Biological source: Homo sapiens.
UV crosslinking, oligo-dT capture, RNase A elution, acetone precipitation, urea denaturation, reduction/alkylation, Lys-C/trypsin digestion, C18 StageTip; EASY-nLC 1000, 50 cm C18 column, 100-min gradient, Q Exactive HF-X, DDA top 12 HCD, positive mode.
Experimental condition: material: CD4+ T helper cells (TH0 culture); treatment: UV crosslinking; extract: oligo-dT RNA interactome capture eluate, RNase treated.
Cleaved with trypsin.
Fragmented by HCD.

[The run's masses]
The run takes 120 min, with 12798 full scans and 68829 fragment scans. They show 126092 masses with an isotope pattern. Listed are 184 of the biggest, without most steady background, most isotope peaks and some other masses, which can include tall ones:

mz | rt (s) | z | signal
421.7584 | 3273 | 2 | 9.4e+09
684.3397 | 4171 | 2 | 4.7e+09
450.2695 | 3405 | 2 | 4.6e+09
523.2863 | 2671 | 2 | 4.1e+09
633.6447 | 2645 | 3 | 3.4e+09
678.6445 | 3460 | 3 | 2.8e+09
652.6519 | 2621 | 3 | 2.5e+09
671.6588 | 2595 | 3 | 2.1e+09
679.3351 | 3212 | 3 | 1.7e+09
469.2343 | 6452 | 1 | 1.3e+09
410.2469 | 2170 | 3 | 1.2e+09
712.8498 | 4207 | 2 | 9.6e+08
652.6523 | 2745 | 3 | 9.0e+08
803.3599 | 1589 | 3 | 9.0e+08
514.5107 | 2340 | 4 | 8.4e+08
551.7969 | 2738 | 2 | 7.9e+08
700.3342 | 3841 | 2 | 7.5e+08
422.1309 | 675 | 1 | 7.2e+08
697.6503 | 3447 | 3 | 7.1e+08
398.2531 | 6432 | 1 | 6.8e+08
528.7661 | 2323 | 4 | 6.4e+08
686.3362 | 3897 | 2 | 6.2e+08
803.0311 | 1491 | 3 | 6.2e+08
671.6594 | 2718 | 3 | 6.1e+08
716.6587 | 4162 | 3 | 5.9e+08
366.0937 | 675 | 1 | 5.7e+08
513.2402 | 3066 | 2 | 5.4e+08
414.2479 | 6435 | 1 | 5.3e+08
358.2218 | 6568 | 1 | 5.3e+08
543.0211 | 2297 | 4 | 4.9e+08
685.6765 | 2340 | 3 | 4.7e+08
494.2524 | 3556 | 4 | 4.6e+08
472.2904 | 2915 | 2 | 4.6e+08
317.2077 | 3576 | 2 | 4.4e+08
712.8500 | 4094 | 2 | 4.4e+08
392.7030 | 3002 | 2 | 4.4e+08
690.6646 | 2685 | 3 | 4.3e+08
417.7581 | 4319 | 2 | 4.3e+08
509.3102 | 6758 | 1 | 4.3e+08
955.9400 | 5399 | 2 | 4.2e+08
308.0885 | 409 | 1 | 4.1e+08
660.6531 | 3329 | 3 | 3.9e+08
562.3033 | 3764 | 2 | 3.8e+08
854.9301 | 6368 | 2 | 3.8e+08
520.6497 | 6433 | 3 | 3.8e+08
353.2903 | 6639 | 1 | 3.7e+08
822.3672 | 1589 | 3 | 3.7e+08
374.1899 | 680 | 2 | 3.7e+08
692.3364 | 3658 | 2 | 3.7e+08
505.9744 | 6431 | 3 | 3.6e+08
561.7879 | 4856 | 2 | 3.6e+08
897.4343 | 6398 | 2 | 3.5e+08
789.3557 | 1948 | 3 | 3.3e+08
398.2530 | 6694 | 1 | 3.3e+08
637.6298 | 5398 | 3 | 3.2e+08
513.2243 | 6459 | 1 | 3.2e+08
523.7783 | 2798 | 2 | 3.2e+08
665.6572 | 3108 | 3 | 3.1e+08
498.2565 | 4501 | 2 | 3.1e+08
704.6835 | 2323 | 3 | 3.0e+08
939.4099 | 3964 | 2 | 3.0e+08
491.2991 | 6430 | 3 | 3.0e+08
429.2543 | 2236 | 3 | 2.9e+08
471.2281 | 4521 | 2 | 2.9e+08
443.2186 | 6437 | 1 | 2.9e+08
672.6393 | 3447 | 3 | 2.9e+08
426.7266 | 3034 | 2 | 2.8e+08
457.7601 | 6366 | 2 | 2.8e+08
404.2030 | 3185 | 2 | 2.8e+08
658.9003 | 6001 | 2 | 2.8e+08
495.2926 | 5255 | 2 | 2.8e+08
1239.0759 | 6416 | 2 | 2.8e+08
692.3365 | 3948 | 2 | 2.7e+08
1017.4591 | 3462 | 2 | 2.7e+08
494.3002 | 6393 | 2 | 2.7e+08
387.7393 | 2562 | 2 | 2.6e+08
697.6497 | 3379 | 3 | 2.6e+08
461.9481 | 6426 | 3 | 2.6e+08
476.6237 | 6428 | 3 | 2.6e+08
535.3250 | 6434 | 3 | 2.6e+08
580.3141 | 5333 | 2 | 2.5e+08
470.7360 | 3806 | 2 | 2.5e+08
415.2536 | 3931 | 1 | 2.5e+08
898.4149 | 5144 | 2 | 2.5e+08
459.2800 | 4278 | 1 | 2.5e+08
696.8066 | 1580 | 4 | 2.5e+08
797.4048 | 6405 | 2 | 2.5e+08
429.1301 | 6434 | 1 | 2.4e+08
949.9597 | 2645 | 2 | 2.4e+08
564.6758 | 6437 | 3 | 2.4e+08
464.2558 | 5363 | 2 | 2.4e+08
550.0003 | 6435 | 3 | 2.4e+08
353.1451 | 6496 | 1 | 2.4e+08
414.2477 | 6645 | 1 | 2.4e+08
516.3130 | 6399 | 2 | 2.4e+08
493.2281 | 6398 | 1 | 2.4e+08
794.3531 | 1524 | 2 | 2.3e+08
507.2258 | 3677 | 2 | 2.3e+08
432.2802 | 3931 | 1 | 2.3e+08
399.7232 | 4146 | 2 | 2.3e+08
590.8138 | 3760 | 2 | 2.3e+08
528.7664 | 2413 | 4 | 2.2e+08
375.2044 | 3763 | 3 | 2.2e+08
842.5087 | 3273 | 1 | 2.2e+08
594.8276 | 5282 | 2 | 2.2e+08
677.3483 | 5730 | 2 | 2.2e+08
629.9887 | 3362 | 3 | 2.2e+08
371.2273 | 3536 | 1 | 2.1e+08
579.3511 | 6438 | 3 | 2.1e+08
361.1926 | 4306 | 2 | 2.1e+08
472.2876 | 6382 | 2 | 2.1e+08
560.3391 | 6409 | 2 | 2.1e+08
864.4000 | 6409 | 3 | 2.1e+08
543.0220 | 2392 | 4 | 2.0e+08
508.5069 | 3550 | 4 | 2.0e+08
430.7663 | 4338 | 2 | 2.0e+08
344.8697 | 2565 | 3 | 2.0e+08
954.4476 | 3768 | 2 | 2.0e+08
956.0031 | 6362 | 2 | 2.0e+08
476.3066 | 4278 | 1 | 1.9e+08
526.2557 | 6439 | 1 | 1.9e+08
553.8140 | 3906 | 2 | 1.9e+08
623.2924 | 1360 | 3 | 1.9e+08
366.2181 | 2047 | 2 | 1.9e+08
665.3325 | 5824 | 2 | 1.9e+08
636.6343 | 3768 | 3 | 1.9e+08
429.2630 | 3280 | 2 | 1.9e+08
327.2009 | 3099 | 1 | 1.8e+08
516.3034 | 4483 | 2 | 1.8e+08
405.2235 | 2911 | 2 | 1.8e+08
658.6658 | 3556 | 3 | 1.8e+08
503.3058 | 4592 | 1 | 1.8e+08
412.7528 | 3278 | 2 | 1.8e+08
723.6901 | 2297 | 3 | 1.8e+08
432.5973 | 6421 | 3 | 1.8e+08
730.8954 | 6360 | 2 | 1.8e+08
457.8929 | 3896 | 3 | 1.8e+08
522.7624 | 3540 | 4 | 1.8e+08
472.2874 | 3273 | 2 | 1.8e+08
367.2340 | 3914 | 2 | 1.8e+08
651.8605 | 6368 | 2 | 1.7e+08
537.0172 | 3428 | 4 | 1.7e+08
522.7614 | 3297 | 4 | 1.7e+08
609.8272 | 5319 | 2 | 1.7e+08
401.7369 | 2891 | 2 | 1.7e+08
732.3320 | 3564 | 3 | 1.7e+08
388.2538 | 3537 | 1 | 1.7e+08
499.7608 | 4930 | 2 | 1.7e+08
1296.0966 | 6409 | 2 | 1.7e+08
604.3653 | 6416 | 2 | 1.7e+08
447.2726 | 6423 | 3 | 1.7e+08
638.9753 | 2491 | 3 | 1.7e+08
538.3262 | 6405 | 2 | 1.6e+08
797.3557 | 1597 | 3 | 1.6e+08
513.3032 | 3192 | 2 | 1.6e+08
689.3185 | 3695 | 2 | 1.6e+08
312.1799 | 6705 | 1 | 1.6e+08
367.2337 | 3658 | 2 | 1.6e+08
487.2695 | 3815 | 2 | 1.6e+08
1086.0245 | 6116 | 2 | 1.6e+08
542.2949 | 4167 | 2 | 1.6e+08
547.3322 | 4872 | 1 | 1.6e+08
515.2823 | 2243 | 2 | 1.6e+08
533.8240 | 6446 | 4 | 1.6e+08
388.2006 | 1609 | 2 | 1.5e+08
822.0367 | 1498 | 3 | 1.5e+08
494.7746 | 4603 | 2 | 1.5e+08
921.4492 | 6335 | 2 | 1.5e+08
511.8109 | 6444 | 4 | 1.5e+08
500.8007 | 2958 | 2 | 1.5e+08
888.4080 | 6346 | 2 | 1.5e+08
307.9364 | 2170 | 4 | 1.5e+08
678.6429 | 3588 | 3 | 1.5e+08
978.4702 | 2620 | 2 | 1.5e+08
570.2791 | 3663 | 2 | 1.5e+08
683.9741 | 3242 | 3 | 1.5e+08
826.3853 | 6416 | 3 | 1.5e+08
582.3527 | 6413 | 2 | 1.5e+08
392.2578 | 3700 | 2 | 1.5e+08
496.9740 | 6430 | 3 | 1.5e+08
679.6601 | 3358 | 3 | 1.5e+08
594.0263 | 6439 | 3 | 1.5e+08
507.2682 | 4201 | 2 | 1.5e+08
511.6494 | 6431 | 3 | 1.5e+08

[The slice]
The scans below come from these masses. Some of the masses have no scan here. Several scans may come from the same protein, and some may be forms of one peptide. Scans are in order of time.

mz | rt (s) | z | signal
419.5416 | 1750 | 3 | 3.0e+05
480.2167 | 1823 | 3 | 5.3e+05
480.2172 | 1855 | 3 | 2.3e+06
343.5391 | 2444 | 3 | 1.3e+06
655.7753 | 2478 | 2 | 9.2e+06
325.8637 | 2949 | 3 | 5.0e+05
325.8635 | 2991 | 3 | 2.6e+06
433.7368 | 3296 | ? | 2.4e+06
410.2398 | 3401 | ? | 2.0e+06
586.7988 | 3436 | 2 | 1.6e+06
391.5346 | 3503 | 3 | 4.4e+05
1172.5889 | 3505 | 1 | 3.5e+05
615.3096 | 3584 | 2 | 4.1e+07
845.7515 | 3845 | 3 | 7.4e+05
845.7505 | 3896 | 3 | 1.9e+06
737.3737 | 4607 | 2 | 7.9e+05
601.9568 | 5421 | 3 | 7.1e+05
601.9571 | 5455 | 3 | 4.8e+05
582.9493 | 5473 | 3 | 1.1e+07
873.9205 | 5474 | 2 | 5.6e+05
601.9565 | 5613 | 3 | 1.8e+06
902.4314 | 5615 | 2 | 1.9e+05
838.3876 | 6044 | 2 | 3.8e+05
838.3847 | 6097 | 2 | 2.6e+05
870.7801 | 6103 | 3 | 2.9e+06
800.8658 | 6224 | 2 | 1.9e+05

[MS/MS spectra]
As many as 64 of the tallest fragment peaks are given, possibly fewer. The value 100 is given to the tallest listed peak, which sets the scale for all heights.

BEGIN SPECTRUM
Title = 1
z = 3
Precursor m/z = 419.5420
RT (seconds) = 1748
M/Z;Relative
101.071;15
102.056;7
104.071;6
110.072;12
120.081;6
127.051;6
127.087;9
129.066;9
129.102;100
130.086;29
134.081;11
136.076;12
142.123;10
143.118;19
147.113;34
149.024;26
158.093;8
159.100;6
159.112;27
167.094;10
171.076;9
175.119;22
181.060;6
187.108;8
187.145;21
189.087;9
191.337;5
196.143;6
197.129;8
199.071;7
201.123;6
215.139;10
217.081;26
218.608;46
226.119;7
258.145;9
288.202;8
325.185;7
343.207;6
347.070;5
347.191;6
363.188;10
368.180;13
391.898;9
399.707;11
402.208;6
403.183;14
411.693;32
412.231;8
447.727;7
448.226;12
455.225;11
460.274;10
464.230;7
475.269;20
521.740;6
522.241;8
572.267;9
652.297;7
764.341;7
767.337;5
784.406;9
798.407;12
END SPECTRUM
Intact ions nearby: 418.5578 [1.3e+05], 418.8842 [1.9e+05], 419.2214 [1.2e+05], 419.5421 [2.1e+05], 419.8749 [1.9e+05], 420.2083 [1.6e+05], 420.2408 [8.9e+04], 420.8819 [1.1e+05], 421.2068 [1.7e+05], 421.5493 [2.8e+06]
Peptide: ITDESGH[Carbamidomethyl]LAEK
Certainty: 0.70
Could also be: none
Source protein: YLP motif-containing protein 1 (YLPM1, P49750), if the peptide is right
Peak assignments: 147.11 is y1, 347.19 is y3, 460.27 is y4, 798.41 is y7, 399.71 is y7^2, 464.23 is y8^2, 521.74 is y9^2, 572.27 is y10^2, 215.14 is b2, 129.10 is y1-H2O, 130.09 is y1-NH3, 258.15 is y2-H2O, 455.23 is y8-H2O^2, 197.13 is b2-H2O, 187.15 is a2, 102.06 is immonium E, 110.07 is immonium H, 522.24 is y9^2+i

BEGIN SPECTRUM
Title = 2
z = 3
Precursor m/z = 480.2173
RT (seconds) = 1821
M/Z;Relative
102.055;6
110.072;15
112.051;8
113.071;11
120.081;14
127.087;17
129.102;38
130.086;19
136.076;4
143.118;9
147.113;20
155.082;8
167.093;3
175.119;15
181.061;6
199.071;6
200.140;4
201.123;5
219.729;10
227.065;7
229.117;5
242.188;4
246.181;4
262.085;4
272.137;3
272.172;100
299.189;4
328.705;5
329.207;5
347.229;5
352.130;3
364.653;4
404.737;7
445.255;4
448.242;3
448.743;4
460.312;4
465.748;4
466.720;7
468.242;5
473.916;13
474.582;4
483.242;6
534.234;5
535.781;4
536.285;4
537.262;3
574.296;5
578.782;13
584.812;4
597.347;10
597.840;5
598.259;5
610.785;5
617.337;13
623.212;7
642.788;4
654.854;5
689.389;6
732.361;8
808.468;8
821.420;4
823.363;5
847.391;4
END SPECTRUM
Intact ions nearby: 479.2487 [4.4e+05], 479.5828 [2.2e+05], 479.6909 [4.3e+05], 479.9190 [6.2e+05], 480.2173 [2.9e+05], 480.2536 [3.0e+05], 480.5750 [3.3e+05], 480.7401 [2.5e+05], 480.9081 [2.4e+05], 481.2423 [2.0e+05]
Peptide: GPDNSM[Oxidation]GFGAE[Carbamidomethyl]RK
Certainty: 0.35
Could also be: none
Source protein: Cold shock domain-containing protein E1 (CSDE1, O75534), if the peptide is right
Peak assignments: 147.11 is y1, 617.34 is y5, 821.42 is y7, 642.79 is y11^2, 155.08 is b2, 129.10 is y1-H2O, 130.09 is y1-NH3, 610.79 is y11-CH4SO^2, 127.09 is a2, 120.08 is immonium F

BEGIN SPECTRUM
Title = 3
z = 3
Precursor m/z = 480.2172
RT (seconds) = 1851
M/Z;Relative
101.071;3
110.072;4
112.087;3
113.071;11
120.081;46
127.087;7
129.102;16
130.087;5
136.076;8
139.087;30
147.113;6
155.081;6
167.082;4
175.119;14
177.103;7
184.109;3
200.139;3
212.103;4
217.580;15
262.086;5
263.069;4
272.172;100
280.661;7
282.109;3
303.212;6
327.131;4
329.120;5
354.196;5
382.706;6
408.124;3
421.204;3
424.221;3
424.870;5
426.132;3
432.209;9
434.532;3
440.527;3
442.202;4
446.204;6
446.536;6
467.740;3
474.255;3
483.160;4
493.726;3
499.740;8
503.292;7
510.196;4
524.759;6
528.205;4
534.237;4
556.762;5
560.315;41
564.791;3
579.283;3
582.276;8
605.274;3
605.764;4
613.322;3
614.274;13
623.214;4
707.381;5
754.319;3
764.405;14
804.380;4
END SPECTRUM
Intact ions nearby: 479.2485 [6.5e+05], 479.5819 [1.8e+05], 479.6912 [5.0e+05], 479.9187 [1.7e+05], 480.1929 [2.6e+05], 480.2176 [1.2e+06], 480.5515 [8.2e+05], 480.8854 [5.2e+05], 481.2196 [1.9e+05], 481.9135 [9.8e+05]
Peptide: [Carbamidomethyl]-GPDNSM[Oxidation]GFGAERK
Certainty: 0.70
Could also be: none
Source protein: Cold shock domain-containing protein E1 (CSDE1, O75534), if the peptide is right
Peak assignments: 147.11 is y1, 303.21 is y2, 503.29 is y4, 560.32 is y5, 280.66 is y5^2, 707.38 is y6, 354.20 is y6^2, 764.41 is y7, 382.71 is y7^2, 499.74 is y9^2, 556.76 is y10^2, 614.27 is y11^2, 442.20 is y12^3, 212.10 is b2, 327.13 is b3, 528.21 is b5, 129.10 is y1-H2O, 130.09 is y1-NH3, 467.74 is y9-CH4SO^2, 524.76 is y10-CH4SO^2, 582.28 is y11-CH4SO^2, 605.27 is y11-H2O^2, 605.76 is y11-NH3^2, 510.20 is b5-H2O, 184.11 is a2, 112.09 is immonium R-NH3, 120.08 is immonium F

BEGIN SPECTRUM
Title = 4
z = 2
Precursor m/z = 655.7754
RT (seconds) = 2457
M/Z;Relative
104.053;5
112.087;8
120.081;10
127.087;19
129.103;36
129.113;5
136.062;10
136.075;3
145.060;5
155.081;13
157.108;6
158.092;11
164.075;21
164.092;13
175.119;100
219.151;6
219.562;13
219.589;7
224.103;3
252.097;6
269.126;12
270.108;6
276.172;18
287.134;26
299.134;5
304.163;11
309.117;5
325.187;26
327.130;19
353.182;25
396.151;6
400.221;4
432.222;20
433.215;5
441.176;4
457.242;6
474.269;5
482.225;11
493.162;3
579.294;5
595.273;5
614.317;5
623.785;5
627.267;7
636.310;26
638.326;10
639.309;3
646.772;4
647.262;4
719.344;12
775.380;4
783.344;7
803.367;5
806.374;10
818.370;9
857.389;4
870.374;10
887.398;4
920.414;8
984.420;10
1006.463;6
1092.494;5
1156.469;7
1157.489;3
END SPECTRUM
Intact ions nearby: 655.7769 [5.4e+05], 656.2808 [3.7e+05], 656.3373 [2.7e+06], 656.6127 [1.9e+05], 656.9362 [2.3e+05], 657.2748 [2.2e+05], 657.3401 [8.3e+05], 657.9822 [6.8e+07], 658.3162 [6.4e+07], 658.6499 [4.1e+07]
Peptide: GPD[Carbamidomethyl]NSM[Oxidation]GFGAER
Certainty: 0.90
Could also be: none
Source protein: Cold shock domain-containing protein E1 (CSDE1, O75534)
Peak assignments: 175.12 is y1, 304.16 is y2, 432.22 is y4, 579.29 is y5, 636.31 is y6, 783.34 is y7, 870.37 is y8, 984.42 is y9, 1156.47 is y10, 627.27 is y11^2, 155.08 is b2, 327.13 is b3, 441.18 is b4, 157.11 is y1-H2O, 158.09 is y1-NH3, 287.13 is y2-NH3, 719.34 is y7-CH4SO, 806.37 is y8-CH4SO, 309.12 is b3-H2O, 127.09 is a2, 299.13 is a3, 646.77 is precursor-H2O^2, 647.26 is precursor-NH3^2, 270.11 is int(PD[Carbamidomethyl]), 104.05 is immonium M, 112.09 is immonium R-NH3, 120.08 is immonium F, 129.11 is immonium R

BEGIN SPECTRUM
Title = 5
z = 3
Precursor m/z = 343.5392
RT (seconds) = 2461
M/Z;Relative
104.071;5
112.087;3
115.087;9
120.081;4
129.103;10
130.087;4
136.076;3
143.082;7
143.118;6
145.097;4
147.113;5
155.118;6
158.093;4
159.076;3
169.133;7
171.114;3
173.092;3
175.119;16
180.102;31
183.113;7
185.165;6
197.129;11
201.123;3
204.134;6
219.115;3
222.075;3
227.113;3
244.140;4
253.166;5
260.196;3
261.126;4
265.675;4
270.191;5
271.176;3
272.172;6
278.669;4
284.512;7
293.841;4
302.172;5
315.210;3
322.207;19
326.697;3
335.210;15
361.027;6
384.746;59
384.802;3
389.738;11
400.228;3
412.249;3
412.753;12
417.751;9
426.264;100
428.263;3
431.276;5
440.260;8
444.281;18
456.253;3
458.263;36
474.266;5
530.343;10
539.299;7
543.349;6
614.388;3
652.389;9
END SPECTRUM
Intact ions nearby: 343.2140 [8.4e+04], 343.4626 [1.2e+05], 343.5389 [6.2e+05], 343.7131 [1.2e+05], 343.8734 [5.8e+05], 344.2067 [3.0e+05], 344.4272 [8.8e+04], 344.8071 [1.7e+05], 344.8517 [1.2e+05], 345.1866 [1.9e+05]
Peptide: LM[Oxidation]VLRQPR
Certainty: 0.99
Could also be: none
Source protein: Cold shock domain-containing protein E1 (CSDE1, O75534)
Peak assignments: 175.12 is y1, 272.17 is y2, 400.23 is y3, 278.67 is y4^2, 335.21 is y5^2, 384.75 is y6^2, 458.26 is y7^2, 261.13 is b2, 158.09 is y1-NH3, 539.30 is y4-NH3, 652.39 is y5-NH3, 326.70 is y5-NH3^2, 426.26 is y7-CH4SO^2, 197.13 is b2-CH4SO, 322.21 is precursor-CH4SO^3, 112.09 is immonium R-NH3

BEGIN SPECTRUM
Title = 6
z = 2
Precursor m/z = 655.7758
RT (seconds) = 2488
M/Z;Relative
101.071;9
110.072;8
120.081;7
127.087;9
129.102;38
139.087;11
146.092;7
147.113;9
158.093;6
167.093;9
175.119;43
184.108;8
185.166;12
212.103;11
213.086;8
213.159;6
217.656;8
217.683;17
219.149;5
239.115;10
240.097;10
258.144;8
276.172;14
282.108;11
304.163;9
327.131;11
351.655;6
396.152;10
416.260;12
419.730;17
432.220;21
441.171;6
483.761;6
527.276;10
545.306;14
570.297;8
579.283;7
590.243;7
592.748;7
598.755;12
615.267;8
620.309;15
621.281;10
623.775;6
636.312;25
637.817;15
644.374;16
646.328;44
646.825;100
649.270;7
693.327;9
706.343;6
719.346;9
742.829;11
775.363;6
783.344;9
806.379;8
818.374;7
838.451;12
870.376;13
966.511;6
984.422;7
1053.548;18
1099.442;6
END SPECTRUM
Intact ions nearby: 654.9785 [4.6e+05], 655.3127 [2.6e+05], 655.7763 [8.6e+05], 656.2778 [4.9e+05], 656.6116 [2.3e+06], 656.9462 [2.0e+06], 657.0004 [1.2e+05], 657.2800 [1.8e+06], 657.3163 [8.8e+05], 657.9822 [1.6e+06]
Same precursor as scan 4. A modification may sit on another residue here, which would move the fragments between the two sites. Recurring here: that scan's y1, y2, y4, y5, y6, y7, y8 and y9.
Peptide: [Carbamidomethyl]-GPDNSM[Oxidation]GFGAER
Certainty: 0.85
Could also be: none
Source protein: Cold shock domain-containing protein E1 (CSDE1, O75534)
Peak assignments: 175.12 is y1, 304.16 is y2, 432.22 is y4, 579.28 is y5, 636.31 is y6, 783.34 is y7, 870.38 is y8, 984.42 is y9, 1099.44 is y10, 598.76 is y11^2, 212.10 is b2, 327.13 is b3, 441.17 is b4, 158.09 is y1-NH3, 719.35 is y7-CH4SO, 806.38 is y8-CH4SO, 590.24 is y11-NH3^2, 184.11 is a2, 623.78 is precursor-CH4SO^2, 120.08 is immonium F

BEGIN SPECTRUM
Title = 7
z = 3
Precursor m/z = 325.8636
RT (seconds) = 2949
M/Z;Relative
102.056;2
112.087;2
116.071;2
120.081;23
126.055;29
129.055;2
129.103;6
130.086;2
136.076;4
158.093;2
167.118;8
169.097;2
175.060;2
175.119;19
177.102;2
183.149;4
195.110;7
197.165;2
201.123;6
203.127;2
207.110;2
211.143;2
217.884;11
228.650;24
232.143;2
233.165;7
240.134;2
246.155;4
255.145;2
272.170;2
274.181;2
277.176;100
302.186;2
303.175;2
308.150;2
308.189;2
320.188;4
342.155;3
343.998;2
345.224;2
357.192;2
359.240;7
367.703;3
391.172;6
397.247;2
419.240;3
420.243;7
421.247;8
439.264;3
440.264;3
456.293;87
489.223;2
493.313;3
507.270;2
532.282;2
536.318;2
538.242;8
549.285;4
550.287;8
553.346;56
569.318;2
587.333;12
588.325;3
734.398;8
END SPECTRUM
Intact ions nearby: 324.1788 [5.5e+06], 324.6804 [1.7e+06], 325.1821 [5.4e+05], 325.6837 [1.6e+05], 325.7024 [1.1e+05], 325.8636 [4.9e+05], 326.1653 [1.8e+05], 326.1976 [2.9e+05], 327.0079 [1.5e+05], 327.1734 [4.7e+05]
Peptide: KLFFH[Carbamidomethyl]VK
Certainty: 0.25
Could also be: none
Source protein: Cold shock domain-containing protein E1 (CSDE1, O75534), if the peptide is right
Peak assignments: 440.26 is y3, 587.33 is y4, 734.40 is y5, 367.70 is y5^2, 536.32 is b4, 129.10 is y1-H2O, 130.09 is y1-NH3, 569.32 is y4-H2O, 357.19 is b5-NH3^2, 320.19 is precursor-NH3^3, 120.08 is immonium F

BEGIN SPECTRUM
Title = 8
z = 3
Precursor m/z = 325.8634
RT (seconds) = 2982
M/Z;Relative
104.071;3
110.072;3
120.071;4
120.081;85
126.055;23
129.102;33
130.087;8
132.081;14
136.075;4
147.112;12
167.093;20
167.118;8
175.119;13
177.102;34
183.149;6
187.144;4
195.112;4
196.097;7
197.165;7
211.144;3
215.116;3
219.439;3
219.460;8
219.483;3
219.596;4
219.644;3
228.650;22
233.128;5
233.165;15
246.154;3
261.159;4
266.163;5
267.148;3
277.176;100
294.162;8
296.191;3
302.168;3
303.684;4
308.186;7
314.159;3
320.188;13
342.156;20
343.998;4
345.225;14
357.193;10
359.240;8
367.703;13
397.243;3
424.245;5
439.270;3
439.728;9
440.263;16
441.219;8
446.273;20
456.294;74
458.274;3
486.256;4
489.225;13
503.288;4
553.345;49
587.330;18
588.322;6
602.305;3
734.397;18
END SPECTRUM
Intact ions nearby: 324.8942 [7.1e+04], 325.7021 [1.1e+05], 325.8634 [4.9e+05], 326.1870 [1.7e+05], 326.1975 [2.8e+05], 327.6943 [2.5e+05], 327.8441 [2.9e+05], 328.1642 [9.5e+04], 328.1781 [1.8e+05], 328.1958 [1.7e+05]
Peptide: KLFFH[Carbamidomethyl]VK
Certainty: 0.75
Could also be: none
Source protein: Cold shock domain-containing protein E1 (CSDE1, O75534), if the peptide is right
Peak assignments: 147.11 is y1, 440.26 is y3, 587.33 is y4, 734.40 is y5, 367.70 is y5^2, 424.25 is y6^2, 129.10 is y1-H2O, 130.09 is y1-NH3, 357.19 is b5-NH3^2, 320.19 is precursor-NH3^3, 489.23 is int(FFH[Carbamidomethyl]), 602.31 is int(LFFH[Carbamidomethyl]), 110.07 is immonium H, 120.08 is immonium F

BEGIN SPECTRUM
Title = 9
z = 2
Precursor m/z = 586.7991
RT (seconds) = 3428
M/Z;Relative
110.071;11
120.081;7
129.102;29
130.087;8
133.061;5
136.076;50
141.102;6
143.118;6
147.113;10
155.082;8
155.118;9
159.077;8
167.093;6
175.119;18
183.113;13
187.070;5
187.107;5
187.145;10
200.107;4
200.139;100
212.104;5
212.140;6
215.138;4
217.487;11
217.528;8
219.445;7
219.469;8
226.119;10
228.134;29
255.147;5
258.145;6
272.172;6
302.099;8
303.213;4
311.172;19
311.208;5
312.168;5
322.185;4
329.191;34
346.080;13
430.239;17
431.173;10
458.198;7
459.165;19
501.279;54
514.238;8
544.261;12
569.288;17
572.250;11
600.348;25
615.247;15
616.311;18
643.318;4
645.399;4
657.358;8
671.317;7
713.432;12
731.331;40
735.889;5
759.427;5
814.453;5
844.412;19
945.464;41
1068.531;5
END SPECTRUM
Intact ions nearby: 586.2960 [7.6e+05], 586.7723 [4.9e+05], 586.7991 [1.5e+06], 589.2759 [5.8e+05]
Peptide: NITLDDASAPR
Certainty: 0.99
Could also be: none
Source protein: Cold shock domain-containing protein E1 (CSDE1, O75534)
Peak assignments: 175.12 is y1, 272.17 is y2, 430.24 is y4, 501.28 is y5, 616.31 is y6, 731.33 is y7, 844.41 is y8, 945.46 is y9, 228.13 is b2, 255.15 is y2-NH3, 311.17 is b3-H2O, 200.14 is a2, 159.08 is int(AS), 187.07 is int(DA), 187.15 is int(IT-CO), 215.14 is int(IT), 302.10 is int(DDA)

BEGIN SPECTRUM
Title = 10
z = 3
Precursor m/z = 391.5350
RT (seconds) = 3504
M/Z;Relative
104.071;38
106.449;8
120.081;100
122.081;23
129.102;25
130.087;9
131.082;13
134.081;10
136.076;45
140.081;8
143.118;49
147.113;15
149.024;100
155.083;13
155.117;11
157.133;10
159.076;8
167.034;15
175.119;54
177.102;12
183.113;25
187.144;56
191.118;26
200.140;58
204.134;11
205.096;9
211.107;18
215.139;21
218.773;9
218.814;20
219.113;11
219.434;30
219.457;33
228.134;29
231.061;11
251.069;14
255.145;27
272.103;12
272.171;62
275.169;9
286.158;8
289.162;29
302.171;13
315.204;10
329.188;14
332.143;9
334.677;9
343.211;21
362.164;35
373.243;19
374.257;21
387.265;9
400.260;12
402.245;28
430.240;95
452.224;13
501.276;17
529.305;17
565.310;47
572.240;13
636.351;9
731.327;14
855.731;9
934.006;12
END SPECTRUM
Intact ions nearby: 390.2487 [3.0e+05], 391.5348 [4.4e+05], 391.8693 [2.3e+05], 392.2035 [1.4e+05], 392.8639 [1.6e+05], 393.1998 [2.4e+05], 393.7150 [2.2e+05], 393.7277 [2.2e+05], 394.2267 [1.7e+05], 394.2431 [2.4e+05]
Same neutral mass as scan 9, in a different charge state. Recurring here: that scan's b2, y1, y2, y4, y5 and y7.
Peptide: NITLDDASAPR
Certainty: 0.99
Could also be: none
Source protein: Cold shock domain-containing protein E1 (CSDE1, O75534)
Peak assignments: 175.12 is y1, 272.17 is y2, 343.21 is y3, 430.24 is y4, 501.28 is y5, 731.33 is y7, 228.13 is b2, 329.19 is b3, 255.15 is y2-NH3, 211.11 is b2-NH3, 200.14 is a2

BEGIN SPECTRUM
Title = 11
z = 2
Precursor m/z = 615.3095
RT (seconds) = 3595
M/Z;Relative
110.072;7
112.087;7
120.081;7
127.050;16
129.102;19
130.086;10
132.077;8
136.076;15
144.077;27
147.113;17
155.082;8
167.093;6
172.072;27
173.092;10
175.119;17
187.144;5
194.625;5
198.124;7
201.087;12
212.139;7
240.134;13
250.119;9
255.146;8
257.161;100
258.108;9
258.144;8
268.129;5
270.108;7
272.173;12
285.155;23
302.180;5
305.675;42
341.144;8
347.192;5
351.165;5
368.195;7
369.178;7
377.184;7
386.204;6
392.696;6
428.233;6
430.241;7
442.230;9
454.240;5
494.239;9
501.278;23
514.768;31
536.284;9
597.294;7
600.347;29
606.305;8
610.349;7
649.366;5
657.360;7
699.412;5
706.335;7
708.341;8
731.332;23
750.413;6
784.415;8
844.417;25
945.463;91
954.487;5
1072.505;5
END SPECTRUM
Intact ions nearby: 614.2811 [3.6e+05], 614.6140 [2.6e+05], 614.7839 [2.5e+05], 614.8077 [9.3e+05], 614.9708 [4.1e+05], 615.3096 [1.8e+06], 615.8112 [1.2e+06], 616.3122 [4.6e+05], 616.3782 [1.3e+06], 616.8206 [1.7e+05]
Against scan 9, the neutral mass is about 57.02 Da heavier. The peaks in common include scan 9's y1, y2, y4, y5, y7, y8 and y9. Shifted by that mass: scan 9's b2 to 285.16.
Peptide: [Carbamidomethyl]-NITLDDASAPR
Certainty: 0.85
Could also be: none
Source protein: Cold shock domain-containing protein E1 (CSDE1, O75534)
Peak assignments: 175.12 is y1, 272.17 is y2, 430.24 is y4, 501.28 is y5, 731.33 is y7, 844.42 is y8, 945.46 is y9, 172.07 is b1, 285.16 is b2, 386.20 is b3, 255.15 is y2-NH3, 268.13 is b2-NH3, 368.20 is b3-H2O, 369.18 is b3-NH3, 597.29 is b5-NH3, 144.08 is a1, 257.16 is a2, 606.31 is precursor-H2O^2, 112.09 is immonium R-NH3

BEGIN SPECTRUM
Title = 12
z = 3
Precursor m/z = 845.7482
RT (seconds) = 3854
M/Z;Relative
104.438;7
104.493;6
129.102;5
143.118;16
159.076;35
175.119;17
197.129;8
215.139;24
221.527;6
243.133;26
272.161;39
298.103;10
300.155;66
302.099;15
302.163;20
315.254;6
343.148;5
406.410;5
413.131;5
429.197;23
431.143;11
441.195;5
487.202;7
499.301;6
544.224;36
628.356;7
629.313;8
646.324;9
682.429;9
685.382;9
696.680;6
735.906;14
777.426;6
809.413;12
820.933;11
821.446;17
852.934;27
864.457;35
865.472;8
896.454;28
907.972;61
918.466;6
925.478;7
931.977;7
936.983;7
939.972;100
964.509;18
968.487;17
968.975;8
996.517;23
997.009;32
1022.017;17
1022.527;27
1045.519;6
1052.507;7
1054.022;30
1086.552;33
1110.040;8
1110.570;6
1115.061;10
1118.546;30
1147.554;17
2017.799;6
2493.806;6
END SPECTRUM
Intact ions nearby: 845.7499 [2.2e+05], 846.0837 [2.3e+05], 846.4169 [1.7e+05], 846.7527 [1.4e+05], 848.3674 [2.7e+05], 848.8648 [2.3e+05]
Peptide: [Carbamidomethyl]-LEEDISSSM[Oxidation]TNSTAASRPPVTLR
Certainty: 0.45
Could also be: LE[Carbamidomethyl]EDISSSM[Oxidation]TNSTAASRPPVTLR (prob. 0.25)
Too few site-determining ions to place the modification firmly.
Source protein: Poly(rC)-binding protein 2 (PCBP2, Q15366), if the peptide is right
Peak assignments (top candidate): 175.12 is y1, 682.43 is y6, 628.36 is y12^2, 685.38 is y13^2, 735.91 is y14^2, 809.41 is y15^2, 852.93 is y16^2, 896.45 is y17^2, 939.97 is y18^2, 996.52 is y19^2, 1054.02 is y20^2, 1118.55 is y21^2, 300.16 is b2, 429.20 is b3, 544.22 is b4, 777.43 is y15-CH4SO^2, 820.93 is y16-CH4SO^2, 864.46 is y17-CH4SO^2, 907.97 is y18-CH4SO^2, 964.51 is y19-CH4SO^2, 1045.52 is y20-NH3^2, 1086.55 is y21-CH4SO^2, 1110.04 is y21-NH3^2, 143.12 is a1, 272.16 is a2, 159.08 is int(AS), 197.13 is int(PV), 215.14 is int(TL), 487.20 is int(EEDI)

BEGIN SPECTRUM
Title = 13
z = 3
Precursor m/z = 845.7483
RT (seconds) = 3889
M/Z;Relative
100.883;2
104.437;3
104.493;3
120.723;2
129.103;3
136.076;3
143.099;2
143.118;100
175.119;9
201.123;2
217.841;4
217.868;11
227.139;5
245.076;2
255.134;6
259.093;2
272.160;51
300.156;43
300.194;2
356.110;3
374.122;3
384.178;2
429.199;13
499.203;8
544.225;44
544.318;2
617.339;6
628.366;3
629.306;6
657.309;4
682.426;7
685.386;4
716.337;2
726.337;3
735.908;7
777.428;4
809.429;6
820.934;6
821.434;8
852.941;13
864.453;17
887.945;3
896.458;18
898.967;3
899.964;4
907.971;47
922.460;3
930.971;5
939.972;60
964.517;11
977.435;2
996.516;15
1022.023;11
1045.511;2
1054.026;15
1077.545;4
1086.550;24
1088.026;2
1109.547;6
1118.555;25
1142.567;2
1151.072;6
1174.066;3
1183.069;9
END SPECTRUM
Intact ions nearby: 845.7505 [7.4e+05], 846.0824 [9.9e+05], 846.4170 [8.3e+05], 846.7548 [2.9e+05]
Peptide: [Carbamidomethyl]-LEEDISSSM[Oxidation]TNSTAASRPPVTLR
Certainty: 0.85
Could also be: none
Source protein: Poly(rC)-binding protein 2 (PCBP2, Q15366)
Peak assignments: 175.12 is y1, 682.43 is y6, 628.37 is y12^2, 685.39 is y13^2, 735.91 is y14^2, 809.43 is y15^2, 852.94 is y16^2, 896.46 is y17^2, 939.97 is y18^2, 996.52 is y19^2, 1054.03 is y20^2, 1118.56 is y21^2, 1183.07 is y22^2, 300.16 is b2, 429.20 is b3, 544.23 is b4, 657.31 is b5, 777.43 is y15-CH4SO^2, 864.45 is y17-CH4SO^2, 887.95 is y17-NH3^2, 907.97 is y18-CH4SO^2, 930.97 is y18-H2O^2, 964.52 is y19-CH4SO^2, 1022.02 is y20-CH4SO^2, 1045.51 is y20-NH3^2, 1086.55 is y21-CH4SO^2, 1109.55 is y21-H2O^2, 1151.07 is y22-CH4SO^2, 1174.07 is y22-H2O^2, 726.34 is b6-H2O, 143.12 is a1, 272.16 is a2, 201.12 is int(IS), 245.08 is int(ED), 259.09 is int(EE), 356.11 is int(EED-H2O), 374.12 is int(EED)

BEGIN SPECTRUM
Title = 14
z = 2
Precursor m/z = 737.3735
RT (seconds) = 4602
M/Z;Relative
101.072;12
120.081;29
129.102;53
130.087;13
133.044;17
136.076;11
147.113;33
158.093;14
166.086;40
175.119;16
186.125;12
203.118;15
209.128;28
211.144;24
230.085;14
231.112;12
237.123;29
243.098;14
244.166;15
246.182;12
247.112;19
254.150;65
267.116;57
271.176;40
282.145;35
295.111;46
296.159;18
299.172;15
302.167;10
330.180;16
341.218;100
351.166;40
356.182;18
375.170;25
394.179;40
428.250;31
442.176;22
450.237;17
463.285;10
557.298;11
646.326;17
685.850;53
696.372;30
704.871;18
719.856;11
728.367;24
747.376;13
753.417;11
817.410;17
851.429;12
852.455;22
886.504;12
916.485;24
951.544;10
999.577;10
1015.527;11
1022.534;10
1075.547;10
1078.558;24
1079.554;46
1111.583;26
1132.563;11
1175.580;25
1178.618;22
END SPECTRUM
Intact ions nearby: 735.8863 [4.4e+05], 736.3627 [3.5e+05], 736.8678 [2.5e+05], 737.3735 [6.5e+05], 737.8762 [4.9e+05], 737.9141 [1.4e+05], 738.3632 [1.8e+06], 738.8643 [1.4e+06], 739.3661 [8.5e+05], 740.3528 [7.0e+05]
Peptide: [Carbamidomethyl]-QIC[Carbamidomethyl]VVM[Oxidation]LESPPK
Certainty: 0.50
Could also be: none
Source protein: a variant or close relative of Poly(rC)-binding protein 2 (PCBP2, Q15366), if the peptide is right
Peak assignments: 147.11 is y1, 244.17 is y2, 341.22 is y3, 428.25 is y4, 557.30 is y5, 817.41 is y7, 916.49 is y8, 1175.58 is y10, 299.17 is b2, 129.10 is y1-H2O, 130.09 is y1-NH3, 753.42 is y7-CH4SO, 1111.58 is y10-CH4SO, 282.15 is b2-NH3, 442.18 is b3-NH3, 158.09 is a1, 271.18 is a2, 728.37 is precursor-H2O^2, 101.07 is immonium Q, 133.04 is immonium C(cam)

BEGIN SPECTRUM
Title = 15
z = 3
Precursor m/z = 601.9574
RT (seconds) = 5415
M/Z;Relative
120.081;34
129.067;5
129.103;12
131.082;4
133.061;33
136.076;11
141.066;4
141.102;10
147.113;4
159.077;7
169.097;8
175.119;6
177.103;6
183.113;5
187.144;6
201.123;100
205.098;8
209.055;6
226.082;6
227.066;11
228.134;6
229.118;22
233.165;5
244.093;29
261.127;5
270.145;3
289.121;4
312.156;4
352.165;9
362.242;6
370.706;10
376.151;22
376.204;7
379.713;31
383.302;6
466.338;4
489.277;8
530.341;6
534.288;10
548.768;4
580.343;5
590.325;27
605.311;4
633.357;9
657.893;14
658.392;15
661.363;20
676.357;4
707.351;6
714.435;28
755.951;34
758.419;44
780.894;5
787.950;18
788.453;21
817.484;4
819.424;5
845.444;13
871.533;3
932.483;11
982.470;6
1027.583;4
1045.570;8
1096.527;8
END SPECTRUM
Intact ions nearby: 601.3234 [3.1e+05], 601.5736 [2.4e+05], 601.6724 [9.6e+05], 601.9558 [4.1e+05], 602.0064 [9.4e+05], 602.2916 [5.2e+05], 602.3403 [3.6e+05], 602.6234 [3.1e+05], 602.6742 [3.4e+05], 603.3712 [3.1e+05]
Peptide: DQFGFINYE[Carbamidomethyl]VGDSKK
Certainty: 0.75
Could also be: none
Source protein: Cold shock domain-containing protein E1 (CSDE1, O75534), if the peptide is right
Peak assignments: 147.11 is y1, 362.24 is y3, 534.29 is y5, 633.36 is y6, 819.42 is y7, 1096.53 is y9, 548.77 is y9^2, 605.31 is y10^2, 707.35 is y12^2, 780.89 is y13^2, 244.09 is b2, 129.10 is y1-H2O, 226.08 is b2-H2O, 227.07 is b2-NH3, 120.08 is immonium F, 136.08 is immonium Y

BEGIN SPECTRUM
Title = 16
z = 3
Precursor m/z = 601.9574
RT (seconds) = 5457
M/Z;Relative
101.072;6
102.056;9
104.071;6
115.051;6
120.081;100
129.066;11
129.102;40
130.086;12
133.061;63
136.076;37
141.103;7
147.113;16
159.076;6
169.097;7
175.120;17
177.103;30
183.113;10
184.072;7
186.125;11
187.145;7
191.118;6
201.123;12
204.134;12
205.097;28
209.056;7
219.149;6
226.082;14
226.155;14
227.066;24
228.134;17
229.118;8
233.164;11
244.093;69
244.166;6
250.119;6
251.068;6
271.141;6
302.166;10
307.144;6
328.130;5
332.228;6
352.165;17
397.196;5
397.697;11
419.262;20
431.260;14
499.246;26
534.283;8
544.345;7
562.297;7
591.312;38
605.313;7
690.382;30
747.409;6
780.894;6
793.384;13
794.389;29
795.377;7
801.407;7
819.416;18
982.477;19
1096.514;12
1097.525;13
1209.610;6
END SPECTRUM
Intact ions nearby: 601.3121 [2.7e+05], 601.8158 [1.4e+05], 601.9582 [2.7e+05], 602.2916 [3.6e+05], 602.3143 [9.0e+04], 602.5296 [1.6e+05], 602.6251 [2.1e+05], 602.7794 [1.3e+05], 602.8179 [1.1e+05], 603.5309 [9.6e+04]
Peptide: DQFGFINYEVGDSK[Carbamidomethyl]K
Certainty: 0.75
Could also be: none
Source protein: Cold shock domain-containing protein E1 (CSDE1, O75534), if the peptide is right
Peak assignments: 147.11 is y1, 332.23 is y2, 419.26 is y3, 534.28 is y4, 591.31 is y5, 690.38 is y6, 819.42 is y7, 982.48 is y8, 1096.51 is y9, 1209.61 is y10, 605.31 is y10^2, 780.89 is y13^2, 244.09 is b2, 129.10 is y1-H2O, 130.09 is y1-NH3, 801.41 is y7-H2O, 226.08 is b2-H2O, 227.07 is b2-NH3, 177.10 is int(FG-CO), 201.12 is int(EV-CO), 205.10 is int(FG), 228.13 is int(IN), 229.12 is int(EV), 352.17 is int(FGF), 101.07 is immonium Q, 102.06 is immonium E, 120.08 is immonium F, 136.08 is immonium Y, 1097.53 is y9+i

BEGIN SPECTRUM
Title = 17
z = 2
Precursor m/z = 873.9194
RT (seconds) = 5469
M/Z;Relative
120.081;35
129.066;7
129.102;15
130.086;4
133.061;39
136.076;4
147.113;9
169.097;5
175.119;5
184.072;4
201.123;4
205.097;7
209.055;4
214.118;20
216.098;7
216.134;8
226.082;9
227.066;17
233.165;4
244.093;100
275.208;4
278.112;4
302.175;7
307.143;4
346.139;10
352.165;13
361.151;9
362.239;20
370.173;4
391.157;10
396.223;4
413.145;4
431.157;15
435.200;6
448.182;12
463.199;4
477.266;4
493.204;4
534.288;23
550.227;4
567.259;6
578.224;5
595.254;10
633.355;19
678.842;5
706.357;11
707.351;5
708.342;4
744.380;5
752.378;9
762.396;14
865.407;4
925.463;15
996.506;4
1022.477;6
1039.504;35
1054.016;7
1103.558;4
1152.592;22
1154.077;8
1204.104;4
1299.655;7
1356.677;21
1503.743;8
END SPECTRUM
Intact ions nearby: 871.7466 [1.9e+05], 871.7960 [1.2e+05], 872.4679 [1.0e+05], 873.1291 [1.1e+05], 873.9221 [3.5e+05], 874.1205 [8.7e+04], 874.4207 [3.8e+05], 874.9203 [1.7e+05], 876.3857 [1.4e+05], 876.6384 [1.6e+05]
Peptide: DQFGFINYEVGDSKK
Certainty: 0.99
Could also be: none
Source protein: Cold shock domain-containing protein E1 (CSDE1, O75534)
Peak assignments: 147.11 is y1, 275.21 is y2, 362.24 is y3, 477.27 is y4, 534.29 is y5, 633.36 is y6, 762.40 is y7, 925.46 is y8, 1039.50 is y9, 1152.59 is y10, 1299.66 is y11, 1356.68 is y12, 678.84 is y12^2, 1503.74 is y13, 752.38 is y13^2, 244.09 is b2, 391.16 is b3, 448.18 is b4, 595.25 is b5, 708.34 is b6, 129.10 is y1-H2O, 130.09 is y1-NH3, 744.38 is y7-H2O, 1022.48 is y9-NH3, 226.08 is b2-H2O, 227.07 is b2-NH3, 431.16 is b4-NH3, 578.22 is b5-NH3, 216.10 is a2, 567.26 is a5, 865.41 is precursor-NH3^2, 205.10 is int(FG), 216.13 is int(SK), 278.11 is int(NY), 352.17 is int(FGF), 120.08 is immonium F, 136.08 is immonium Y

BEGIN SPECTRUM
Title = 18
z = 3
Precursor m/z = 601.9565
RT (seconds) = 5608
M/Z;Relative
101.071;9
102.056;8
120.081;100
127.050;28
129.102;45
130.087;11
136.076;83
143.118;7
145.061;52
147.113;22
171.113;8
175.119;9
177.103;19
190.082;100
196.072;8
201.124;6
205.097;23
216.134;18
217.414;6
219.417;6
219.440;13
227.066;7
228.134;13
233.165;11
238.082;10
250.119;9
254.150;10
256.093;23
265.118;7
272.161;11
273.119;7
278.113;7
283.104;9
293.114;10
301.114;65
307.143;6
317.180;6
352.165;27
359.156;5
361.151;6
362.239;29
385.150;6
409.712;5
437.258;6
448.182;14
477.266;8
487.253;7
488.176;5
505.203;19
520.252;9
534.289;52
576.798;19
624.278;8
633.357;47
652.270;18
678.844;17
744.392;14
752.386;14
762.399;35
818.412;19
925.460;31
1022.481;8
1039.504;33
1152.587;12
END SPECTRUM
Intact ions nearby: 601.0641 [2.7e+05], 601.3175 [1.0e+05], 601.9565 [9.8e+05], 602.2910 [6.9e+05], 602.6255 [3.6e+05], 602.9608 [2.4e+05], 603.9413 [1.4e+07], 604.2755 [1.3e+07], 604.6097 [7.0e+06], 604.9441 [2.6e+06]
Against scan 17, the neutral mass is about 57.02 Da heavier. Shared peaks include scan 17's y4, y5, y6, y7, y8, y9, y10 and y12^2. Shifted by that mass: scan 17's b2 to 301.11, b3 to 448.18, b4 to 505.20, b5 to 652.27.
Peptide: [Carbamidomethyl]-DQFGFINYEVGDSKK
Certainty: 0.65
Could also be: D[Carbamidomethyl]QFGFINYEVGDSKK (prob. 0.05)
Too few site-determining ions to place the modification firmly.
Source protein: Cold shock domain-containing protein E1 (CSDE1, O75534), if the peptide is right
Peak assignments (top candidate): 147.11 is y1, 362.24 is y3, 477.27 is y4, 534.29 is y5, 633.36 is y6, 317.18 is y6^2, 762.40 is y7, 925.46 is y8, 1039.50 is y9, 520.25 is y9^2, 1152.59 is y10, 576.80 is y10^2, 678.84 is y12^2, 301.11 is b2, 448.18 is b3, 505.20 is b4, 652.27 is b5, 129.10 is y1-H2O, 130.09 is y1-NH3, 744.39 is y7-H2O, 1022.48 is y9-NH3, 283.10 is b2-H2O, 488.18 is b4-NH3, 145.06 is a1, 273.12 is a2, 624.28 is a5, 177.10 is int(FG-CO), 205.10 is int(FG), 216.13 is int(SK), 228.13 is int(IN), 250.12 is int(NY-CO), 265.12 is int(YE-CO), 278.11 is int(NY), 293.11 is int(YE), 352.17 is int(FGF), 359.16 is int(VGDS), 101.07 is immonium Q, 102.06 is immonium E, 120.08 is immonium F, 136.08 is immonium Y

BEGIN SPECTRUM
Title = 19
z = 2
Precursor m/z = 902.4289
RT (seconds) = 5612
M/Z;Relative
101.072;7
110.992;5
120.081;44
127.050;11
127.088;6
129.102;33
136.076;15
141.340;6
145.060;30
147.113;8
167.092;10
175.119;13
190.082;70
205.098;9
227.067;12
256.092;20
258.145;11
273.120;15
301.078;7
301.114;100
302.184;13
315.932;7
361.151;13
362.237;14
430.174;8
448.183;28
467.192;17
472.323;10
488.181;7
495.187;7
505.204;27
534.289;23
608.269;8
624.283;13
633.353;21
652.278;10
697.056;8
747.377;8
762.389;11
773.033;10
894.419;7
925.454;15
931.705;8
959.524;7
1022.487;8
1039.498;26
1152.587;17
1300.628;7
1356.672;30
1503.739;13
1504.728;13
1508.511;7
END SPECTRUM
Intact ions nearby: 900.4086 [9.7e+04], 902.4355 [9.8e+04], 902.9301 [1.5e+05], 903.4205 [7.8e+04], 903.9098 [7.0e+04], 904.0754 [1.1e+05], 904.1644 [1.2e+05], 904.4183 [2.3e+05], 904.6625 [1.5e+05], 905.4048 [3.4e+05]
Relative to scan 17, the neutral mass is about 57.02 Da heavier. Shared peaks include that scan's y5, y6, y7, y8, y9, y10, y12 and y13. Moved by the same mass: that scan's b2 to 301.11, b3 to 448.18, b4 to 505.20, b5 to 652.28.
Peptide: [Carbamidomethyl]-DQFGFINYEVGDSKK
Certainty: 0.50
Could also be: D[Carbamidomethyl]QFGFINYEVGDSKK (prob. 0.20)
Too few site-determining ions to place the modification firmly.
Source protein: Cold shock domain-containing protein E1 (CSDE1, O75534), if the peptide is right
Peak assignments (top candidate): 147.11 is y1, 362.24 is y3, 534.29 is y5, 633.35 is y6, 762.39 is y7, 925.45 is y8, 1039.50 is y9, 1152.59 is y10, 1356.67 is y12, 1503.74 is y13, 301.11 is b2, 448.18 is b3, 505.20 is b4, 652.28 is b5, 129.10 is y1-H2O, 1022.49 is y9-NH3, 430.17 is b3-H2O, 488.18 is b4-NH3, 145.06 is a1, 273.12 is a2, 205.10 is int(FG), 101.07 is immonium Q, 120.08 is immonium F, 136.08 is immonium Y

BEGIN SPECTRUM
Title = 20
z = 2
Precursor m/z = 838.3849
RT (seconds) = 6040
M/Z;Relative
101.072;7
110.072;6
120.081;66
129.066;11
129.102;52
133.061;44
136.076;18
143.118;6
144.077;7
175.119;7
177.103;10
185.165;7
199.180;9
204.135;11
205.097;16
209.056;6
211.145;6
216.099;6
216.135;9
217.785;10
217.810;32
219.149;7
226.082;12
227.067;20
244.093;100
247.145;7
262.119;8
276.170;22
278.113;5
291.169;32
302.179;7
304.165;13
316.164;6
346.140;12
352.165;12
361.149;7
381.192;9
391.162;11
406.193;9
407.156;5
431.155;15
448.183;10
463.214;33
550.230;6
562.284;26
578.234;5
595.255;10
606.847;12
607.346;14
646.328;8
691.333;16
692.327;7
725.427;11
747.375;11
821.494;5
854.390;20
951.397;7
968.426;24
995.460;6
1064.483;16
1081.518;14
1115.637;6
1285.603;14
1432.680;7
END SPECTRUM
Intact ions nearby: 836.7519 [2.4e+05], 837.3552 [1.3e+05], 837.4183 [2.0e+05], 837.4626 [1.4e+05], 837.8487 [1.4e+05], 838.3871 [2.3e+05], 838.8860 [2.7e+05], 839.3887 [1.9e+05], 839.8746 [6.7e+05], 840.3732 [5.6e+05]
Peptide: unassigned

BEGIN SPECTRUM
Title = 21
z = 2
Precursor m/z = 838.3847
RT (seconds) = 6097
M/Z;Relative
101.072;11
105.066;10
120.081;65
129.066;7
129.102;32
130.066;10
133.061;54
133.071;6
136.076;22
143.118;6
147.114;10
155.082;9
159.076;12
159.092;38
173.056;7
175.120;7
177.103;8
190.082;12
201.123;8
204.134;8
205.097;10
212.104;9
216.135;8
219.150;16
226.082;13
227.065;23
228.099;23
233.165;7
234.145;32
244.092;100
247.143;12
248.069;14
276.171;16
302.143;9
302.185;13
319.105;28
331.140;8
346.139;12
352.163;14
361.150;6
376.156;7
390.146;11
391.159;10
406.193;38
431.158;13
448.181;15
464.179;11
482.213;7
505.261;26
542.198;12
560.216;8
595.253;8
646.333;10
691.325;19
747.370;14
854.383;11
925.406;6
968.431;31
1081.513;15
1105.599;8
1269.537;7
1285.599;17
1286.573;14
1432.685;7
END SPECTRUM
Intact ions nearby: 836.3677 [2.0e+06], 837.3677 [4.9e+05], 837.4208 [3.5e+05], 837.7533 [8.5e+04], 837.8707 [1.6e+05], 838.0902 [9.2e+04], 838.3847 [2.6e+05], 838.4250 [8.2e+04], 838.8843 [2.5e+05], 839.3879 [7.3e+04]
Compared with scan 17, the neutral mass is about 71.07 Da lighter. The peaks in common include scan 17's b2, b3, b4, b5 and y1. Shifted by that mass: scan 17's y4 to 406.19, y7 to 691.33 (y6 here), y8 to 854.38 (y7 here), y9 to 968.43 (y8 here), y10 to 1081.51 (y9 here).
Peptide: DQFGFINYE[Carbamidomethyl]VGDSK
Certainty: 0.90
Could also be: none
Source protein: Cold shock domain-containing protein E1 (CSDE1, O75534)
Peak assignments: 147.11 is y1, 234.15 is y2, 406.19 is y4, 505.26 is y5, 691.33 is y6, 854.38 is y7, 968.43 is y8, 1081.51 is y9, 1285.60 is y11, 1432.69 is y12, 244.09 is b2, 391.16 is b3, 448.18 is b4, 595.25 is b5, 129.10 is y1-H2O, 216.14 is y2-H2O, 226.08 is b2-H2O, 227.07 is b2-NH3, 431.16 is b4-NH3, 173.06 is int(GD), 177.10 is int(FG-CO), 205.10 is int(FG), 352.16 is int(FGF), 464.18 is int(NYE[Carbamidomethyl]), 101.07 is immonium Q, 120.08 is immonium F, 136.08 is immonium Y

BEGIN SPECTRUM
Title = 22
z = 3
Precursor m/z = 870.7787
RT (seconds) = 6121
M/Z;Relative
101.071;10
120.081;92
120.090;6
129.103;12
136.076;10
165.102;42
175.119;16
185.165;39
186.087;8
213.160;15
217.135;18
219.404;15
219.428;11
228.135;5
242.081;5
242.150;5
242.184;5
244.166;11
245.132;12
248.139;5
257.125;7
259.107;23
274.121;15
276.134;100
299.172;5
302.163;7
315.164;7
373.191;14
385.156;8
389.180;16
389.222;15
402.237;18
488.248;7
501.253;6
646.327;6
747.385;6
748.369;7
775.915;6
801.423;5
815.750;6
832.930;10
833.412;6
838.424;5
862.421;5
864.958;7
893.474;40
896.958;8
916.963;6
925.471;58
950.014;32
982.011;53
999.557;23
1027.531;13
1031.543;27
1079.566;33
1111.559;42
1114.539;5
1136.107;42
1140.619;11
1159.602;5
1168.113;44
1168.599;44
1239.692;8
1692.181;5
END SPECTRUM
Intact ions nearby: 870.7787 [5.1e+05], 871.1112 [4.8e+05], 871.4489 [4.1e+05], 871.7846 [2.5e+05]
Peptide: FQLC[Carbamidomethyl]VLGQNAQTM[Oxidation]AYNITPLRR
Certainty: 0.40
Could also be: none
Source protein: Cold shock domain-containing protein E1 (CSDE1, O75534), if the peptide is right
Peak assignments: 175.12 is y1, 775.92 is y13^2, 832.93 is y14^2, 896.96 is y15^2, 925.47 is y16^2, 982.01 is y17^2, 1031.54 is y18^2, 1111.56 is y19^2, 1168.11 is y20^2, 276.13 is b2, 389.22 is b3, 864.96 is y15-CH4SO^2, 893.47 is y16-CH4SO^2, 916.96 is y16-NH3^2, 950.01 is y17-CH4SO^2, 1079.57 is y19-CH4SO^2, 1136.11 is y20-CH4SO^2, 1159.60 is y20-NH3^2, 259.11 is b2-NH3, 1114.54 is b10-NH3, 248.14 is a2, 185.17 is int(VL-CO), 186.09 is int(GQ), 213.16 is int(VL), 228.14 is int(NI), 242.15 is int(QL), 274.12 is int(LC[Carbamidomethyl]), 299.17 is int(LGQ), 373.19 is int(LC[Carbamidomethyl]V), 501.25 is int(QLC[Carbamidomethyl]V), 101.07 is immonium Q, 120.08 is immonium F, 136.08 is immonium Y

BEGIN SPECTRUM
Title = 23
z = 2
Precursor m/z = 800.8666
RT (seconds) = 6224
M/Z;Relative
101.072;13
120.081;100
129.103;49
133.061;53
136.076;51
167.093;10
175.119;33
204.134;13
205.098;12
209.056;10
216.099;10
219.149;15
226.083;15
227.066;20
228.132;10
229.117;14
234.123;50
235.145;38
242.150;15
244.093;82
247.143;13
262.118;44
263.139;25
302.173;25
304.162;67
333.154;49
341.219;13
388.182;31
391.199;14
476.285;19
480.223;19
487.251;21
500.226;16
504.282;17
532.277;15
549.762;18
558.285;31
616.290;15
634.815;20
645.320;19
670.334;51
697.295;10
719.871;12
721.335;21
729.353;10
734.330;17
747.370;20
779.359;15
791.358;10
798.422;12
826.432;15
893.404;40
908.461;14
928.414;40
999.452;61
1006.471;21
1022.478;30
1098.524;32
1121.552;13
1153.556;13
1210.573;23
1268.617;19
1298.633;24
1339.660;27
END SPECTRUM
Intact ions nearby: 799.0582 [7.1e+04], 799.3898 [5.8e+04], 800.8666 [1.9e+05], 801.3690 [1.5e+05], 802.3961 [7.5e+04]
Compared with scan 21, the neutral mass is about 75.04 Da lighter. Recurring here: scan 21's b2. Moved by the same mass: that scan's y6 to 616.29, y7 to 779.36, y8 to 893.40, y9 to 1006.47, y11 to 1210.57.
Peptide: DQFGFINYEVGD[Dehydrated]SK
Certainty: 0.65
Could also be: DQFGFINYEVGDS[Dehydrated]K (prob. 0.20)
Too few site-determining ions to place the modification firmly.
Source protein: Cold shock domain-containing protein E1 (CSDE1, O75534)
Peak assignments (top candidate): 388.18 is y4, 487.25 is y5, 616.29 is y6, 779.36 is y7, 893.40 is y8, 1006.47 is y9, 1153.56 is y10, 1210.57 is y11, 244.09 is b2, 129.10 is y1-H2O, 226.08 is b2-H2O, 227.07 is b2-NH3, 216.10 is a2, 333.15 is int(QFG), 391.20 is int(INY), 480.22 is int(QFGF), 101.07 is immonium Q, 120.08 is immonium F, 136.08 is immonium Y

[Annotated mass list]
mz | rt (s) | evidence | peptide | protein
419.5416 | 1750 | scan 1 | ITDESGH[Carbamidomethyl]LAEK (uncertain) | YLPM1, if the peptide is right
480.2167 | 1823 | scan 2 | GPDNSM[Oxidation]GFGAE[Carbamidomethyl]RK (only a guess) | CSDE1, if the peptide is right
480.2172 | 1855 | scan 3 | [Carbamidomethyl]-GPDNSM[Oxidation]GFGAERK (uncertain) | CSDE1, if the peptide is right
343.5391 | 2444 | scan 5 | LM[Oxidation]VLRQPR | CSDE1
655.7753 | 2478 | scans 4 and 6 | GPD[Carbamidomethyl]NSM[Oxidation]GFGAER | CSDE1
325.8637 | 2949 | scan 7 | KLFFH[Carbamidomethyl]VK (only a guess) | CSDE1, if the peptide is right
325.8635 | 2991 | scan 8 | KLFFH[Carbamidomethyl]VK (uncertain) | CSDE1, if the peptide is right
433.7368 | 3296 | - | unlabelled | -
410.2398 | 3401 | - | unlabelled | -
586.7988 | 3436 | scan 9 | NITLDDASAPR | CSDE1
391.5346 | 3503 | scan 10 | NITLDDASAPR | CSDE1
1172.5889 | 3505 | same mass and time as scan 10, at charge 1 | NITLDDASAPR | CSDE1
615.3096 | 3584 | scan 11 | [Carbamidomethyl]-NITLDDASAPR | CSDE1
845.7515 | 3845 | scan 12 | [Carbamidomethyl]-LEEDISSSM[Oxidation]TNSTAASRPPVTLR (only a guess) | PCBP2, if the peptide is right
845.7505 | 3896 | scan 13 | [Carbamidomethyl]-LEEDISSSM[Oxidation]TNSTAASRPPVTLR | PCBP2
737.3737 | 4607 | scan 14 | [Carbamidomethyl]-QIC[Carbamidomethyl]VVM[Oxidation]LESPPK (uncertain) | a variant or close relative of PCBP2, if the peptide is right
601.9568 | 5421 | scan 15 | DQFGFINYE[Carbamidomethyl]VGDSKK (uncertain) | CSDE1, if the peptide is right
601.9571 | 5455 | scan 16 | DQFGFINYEVGDSK[Carbamidomethyl]K (uncertain) | CSDE1, if the peptide is right
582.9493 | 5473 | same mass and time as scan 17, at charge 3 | DQFGFINYEVGDSKK | CSDE1
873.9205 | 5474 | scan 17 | DQFGFINYEVGDSKK | CSDE1
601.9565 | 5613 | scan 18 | [Carbamidomethyl]-DQFGFINYEVGDSKK (uncertain) | CSDE1, if the peptide is right
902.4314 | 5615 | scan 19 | [Carbamidomethyl]-DQFGFINYEVGDSKK (uncertain) | CSDE1, if the peptide is right
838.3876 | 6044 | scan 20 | unlabelled | -
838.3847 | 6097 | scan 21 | DQFGFINYE[Carbamidomethyl]VGDSK | CSDE1
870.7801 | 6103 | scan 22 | FQLC[Carbamidomethyl]VLGQNAQTM[Oxidation]AYNITPLRR (only a guess) | CSDE1, if the peptide is right
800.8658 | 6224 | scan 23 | DQFGFINYEVGD[Dehydrated]SK (site uncertain) | CSDE1

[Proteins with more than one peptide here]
- Scans 4, 5, 6, 9, 10, 11, 17, 21 and 23: 5 peptides of Cold shock domain-containing protein E1 (CSDE1, O75534). These scans cover residues 683-697 and 759-789 of its 798 residues. Scans 2, 3, 7, 8, 15, 16, 18, 19 and 22 may belong here too.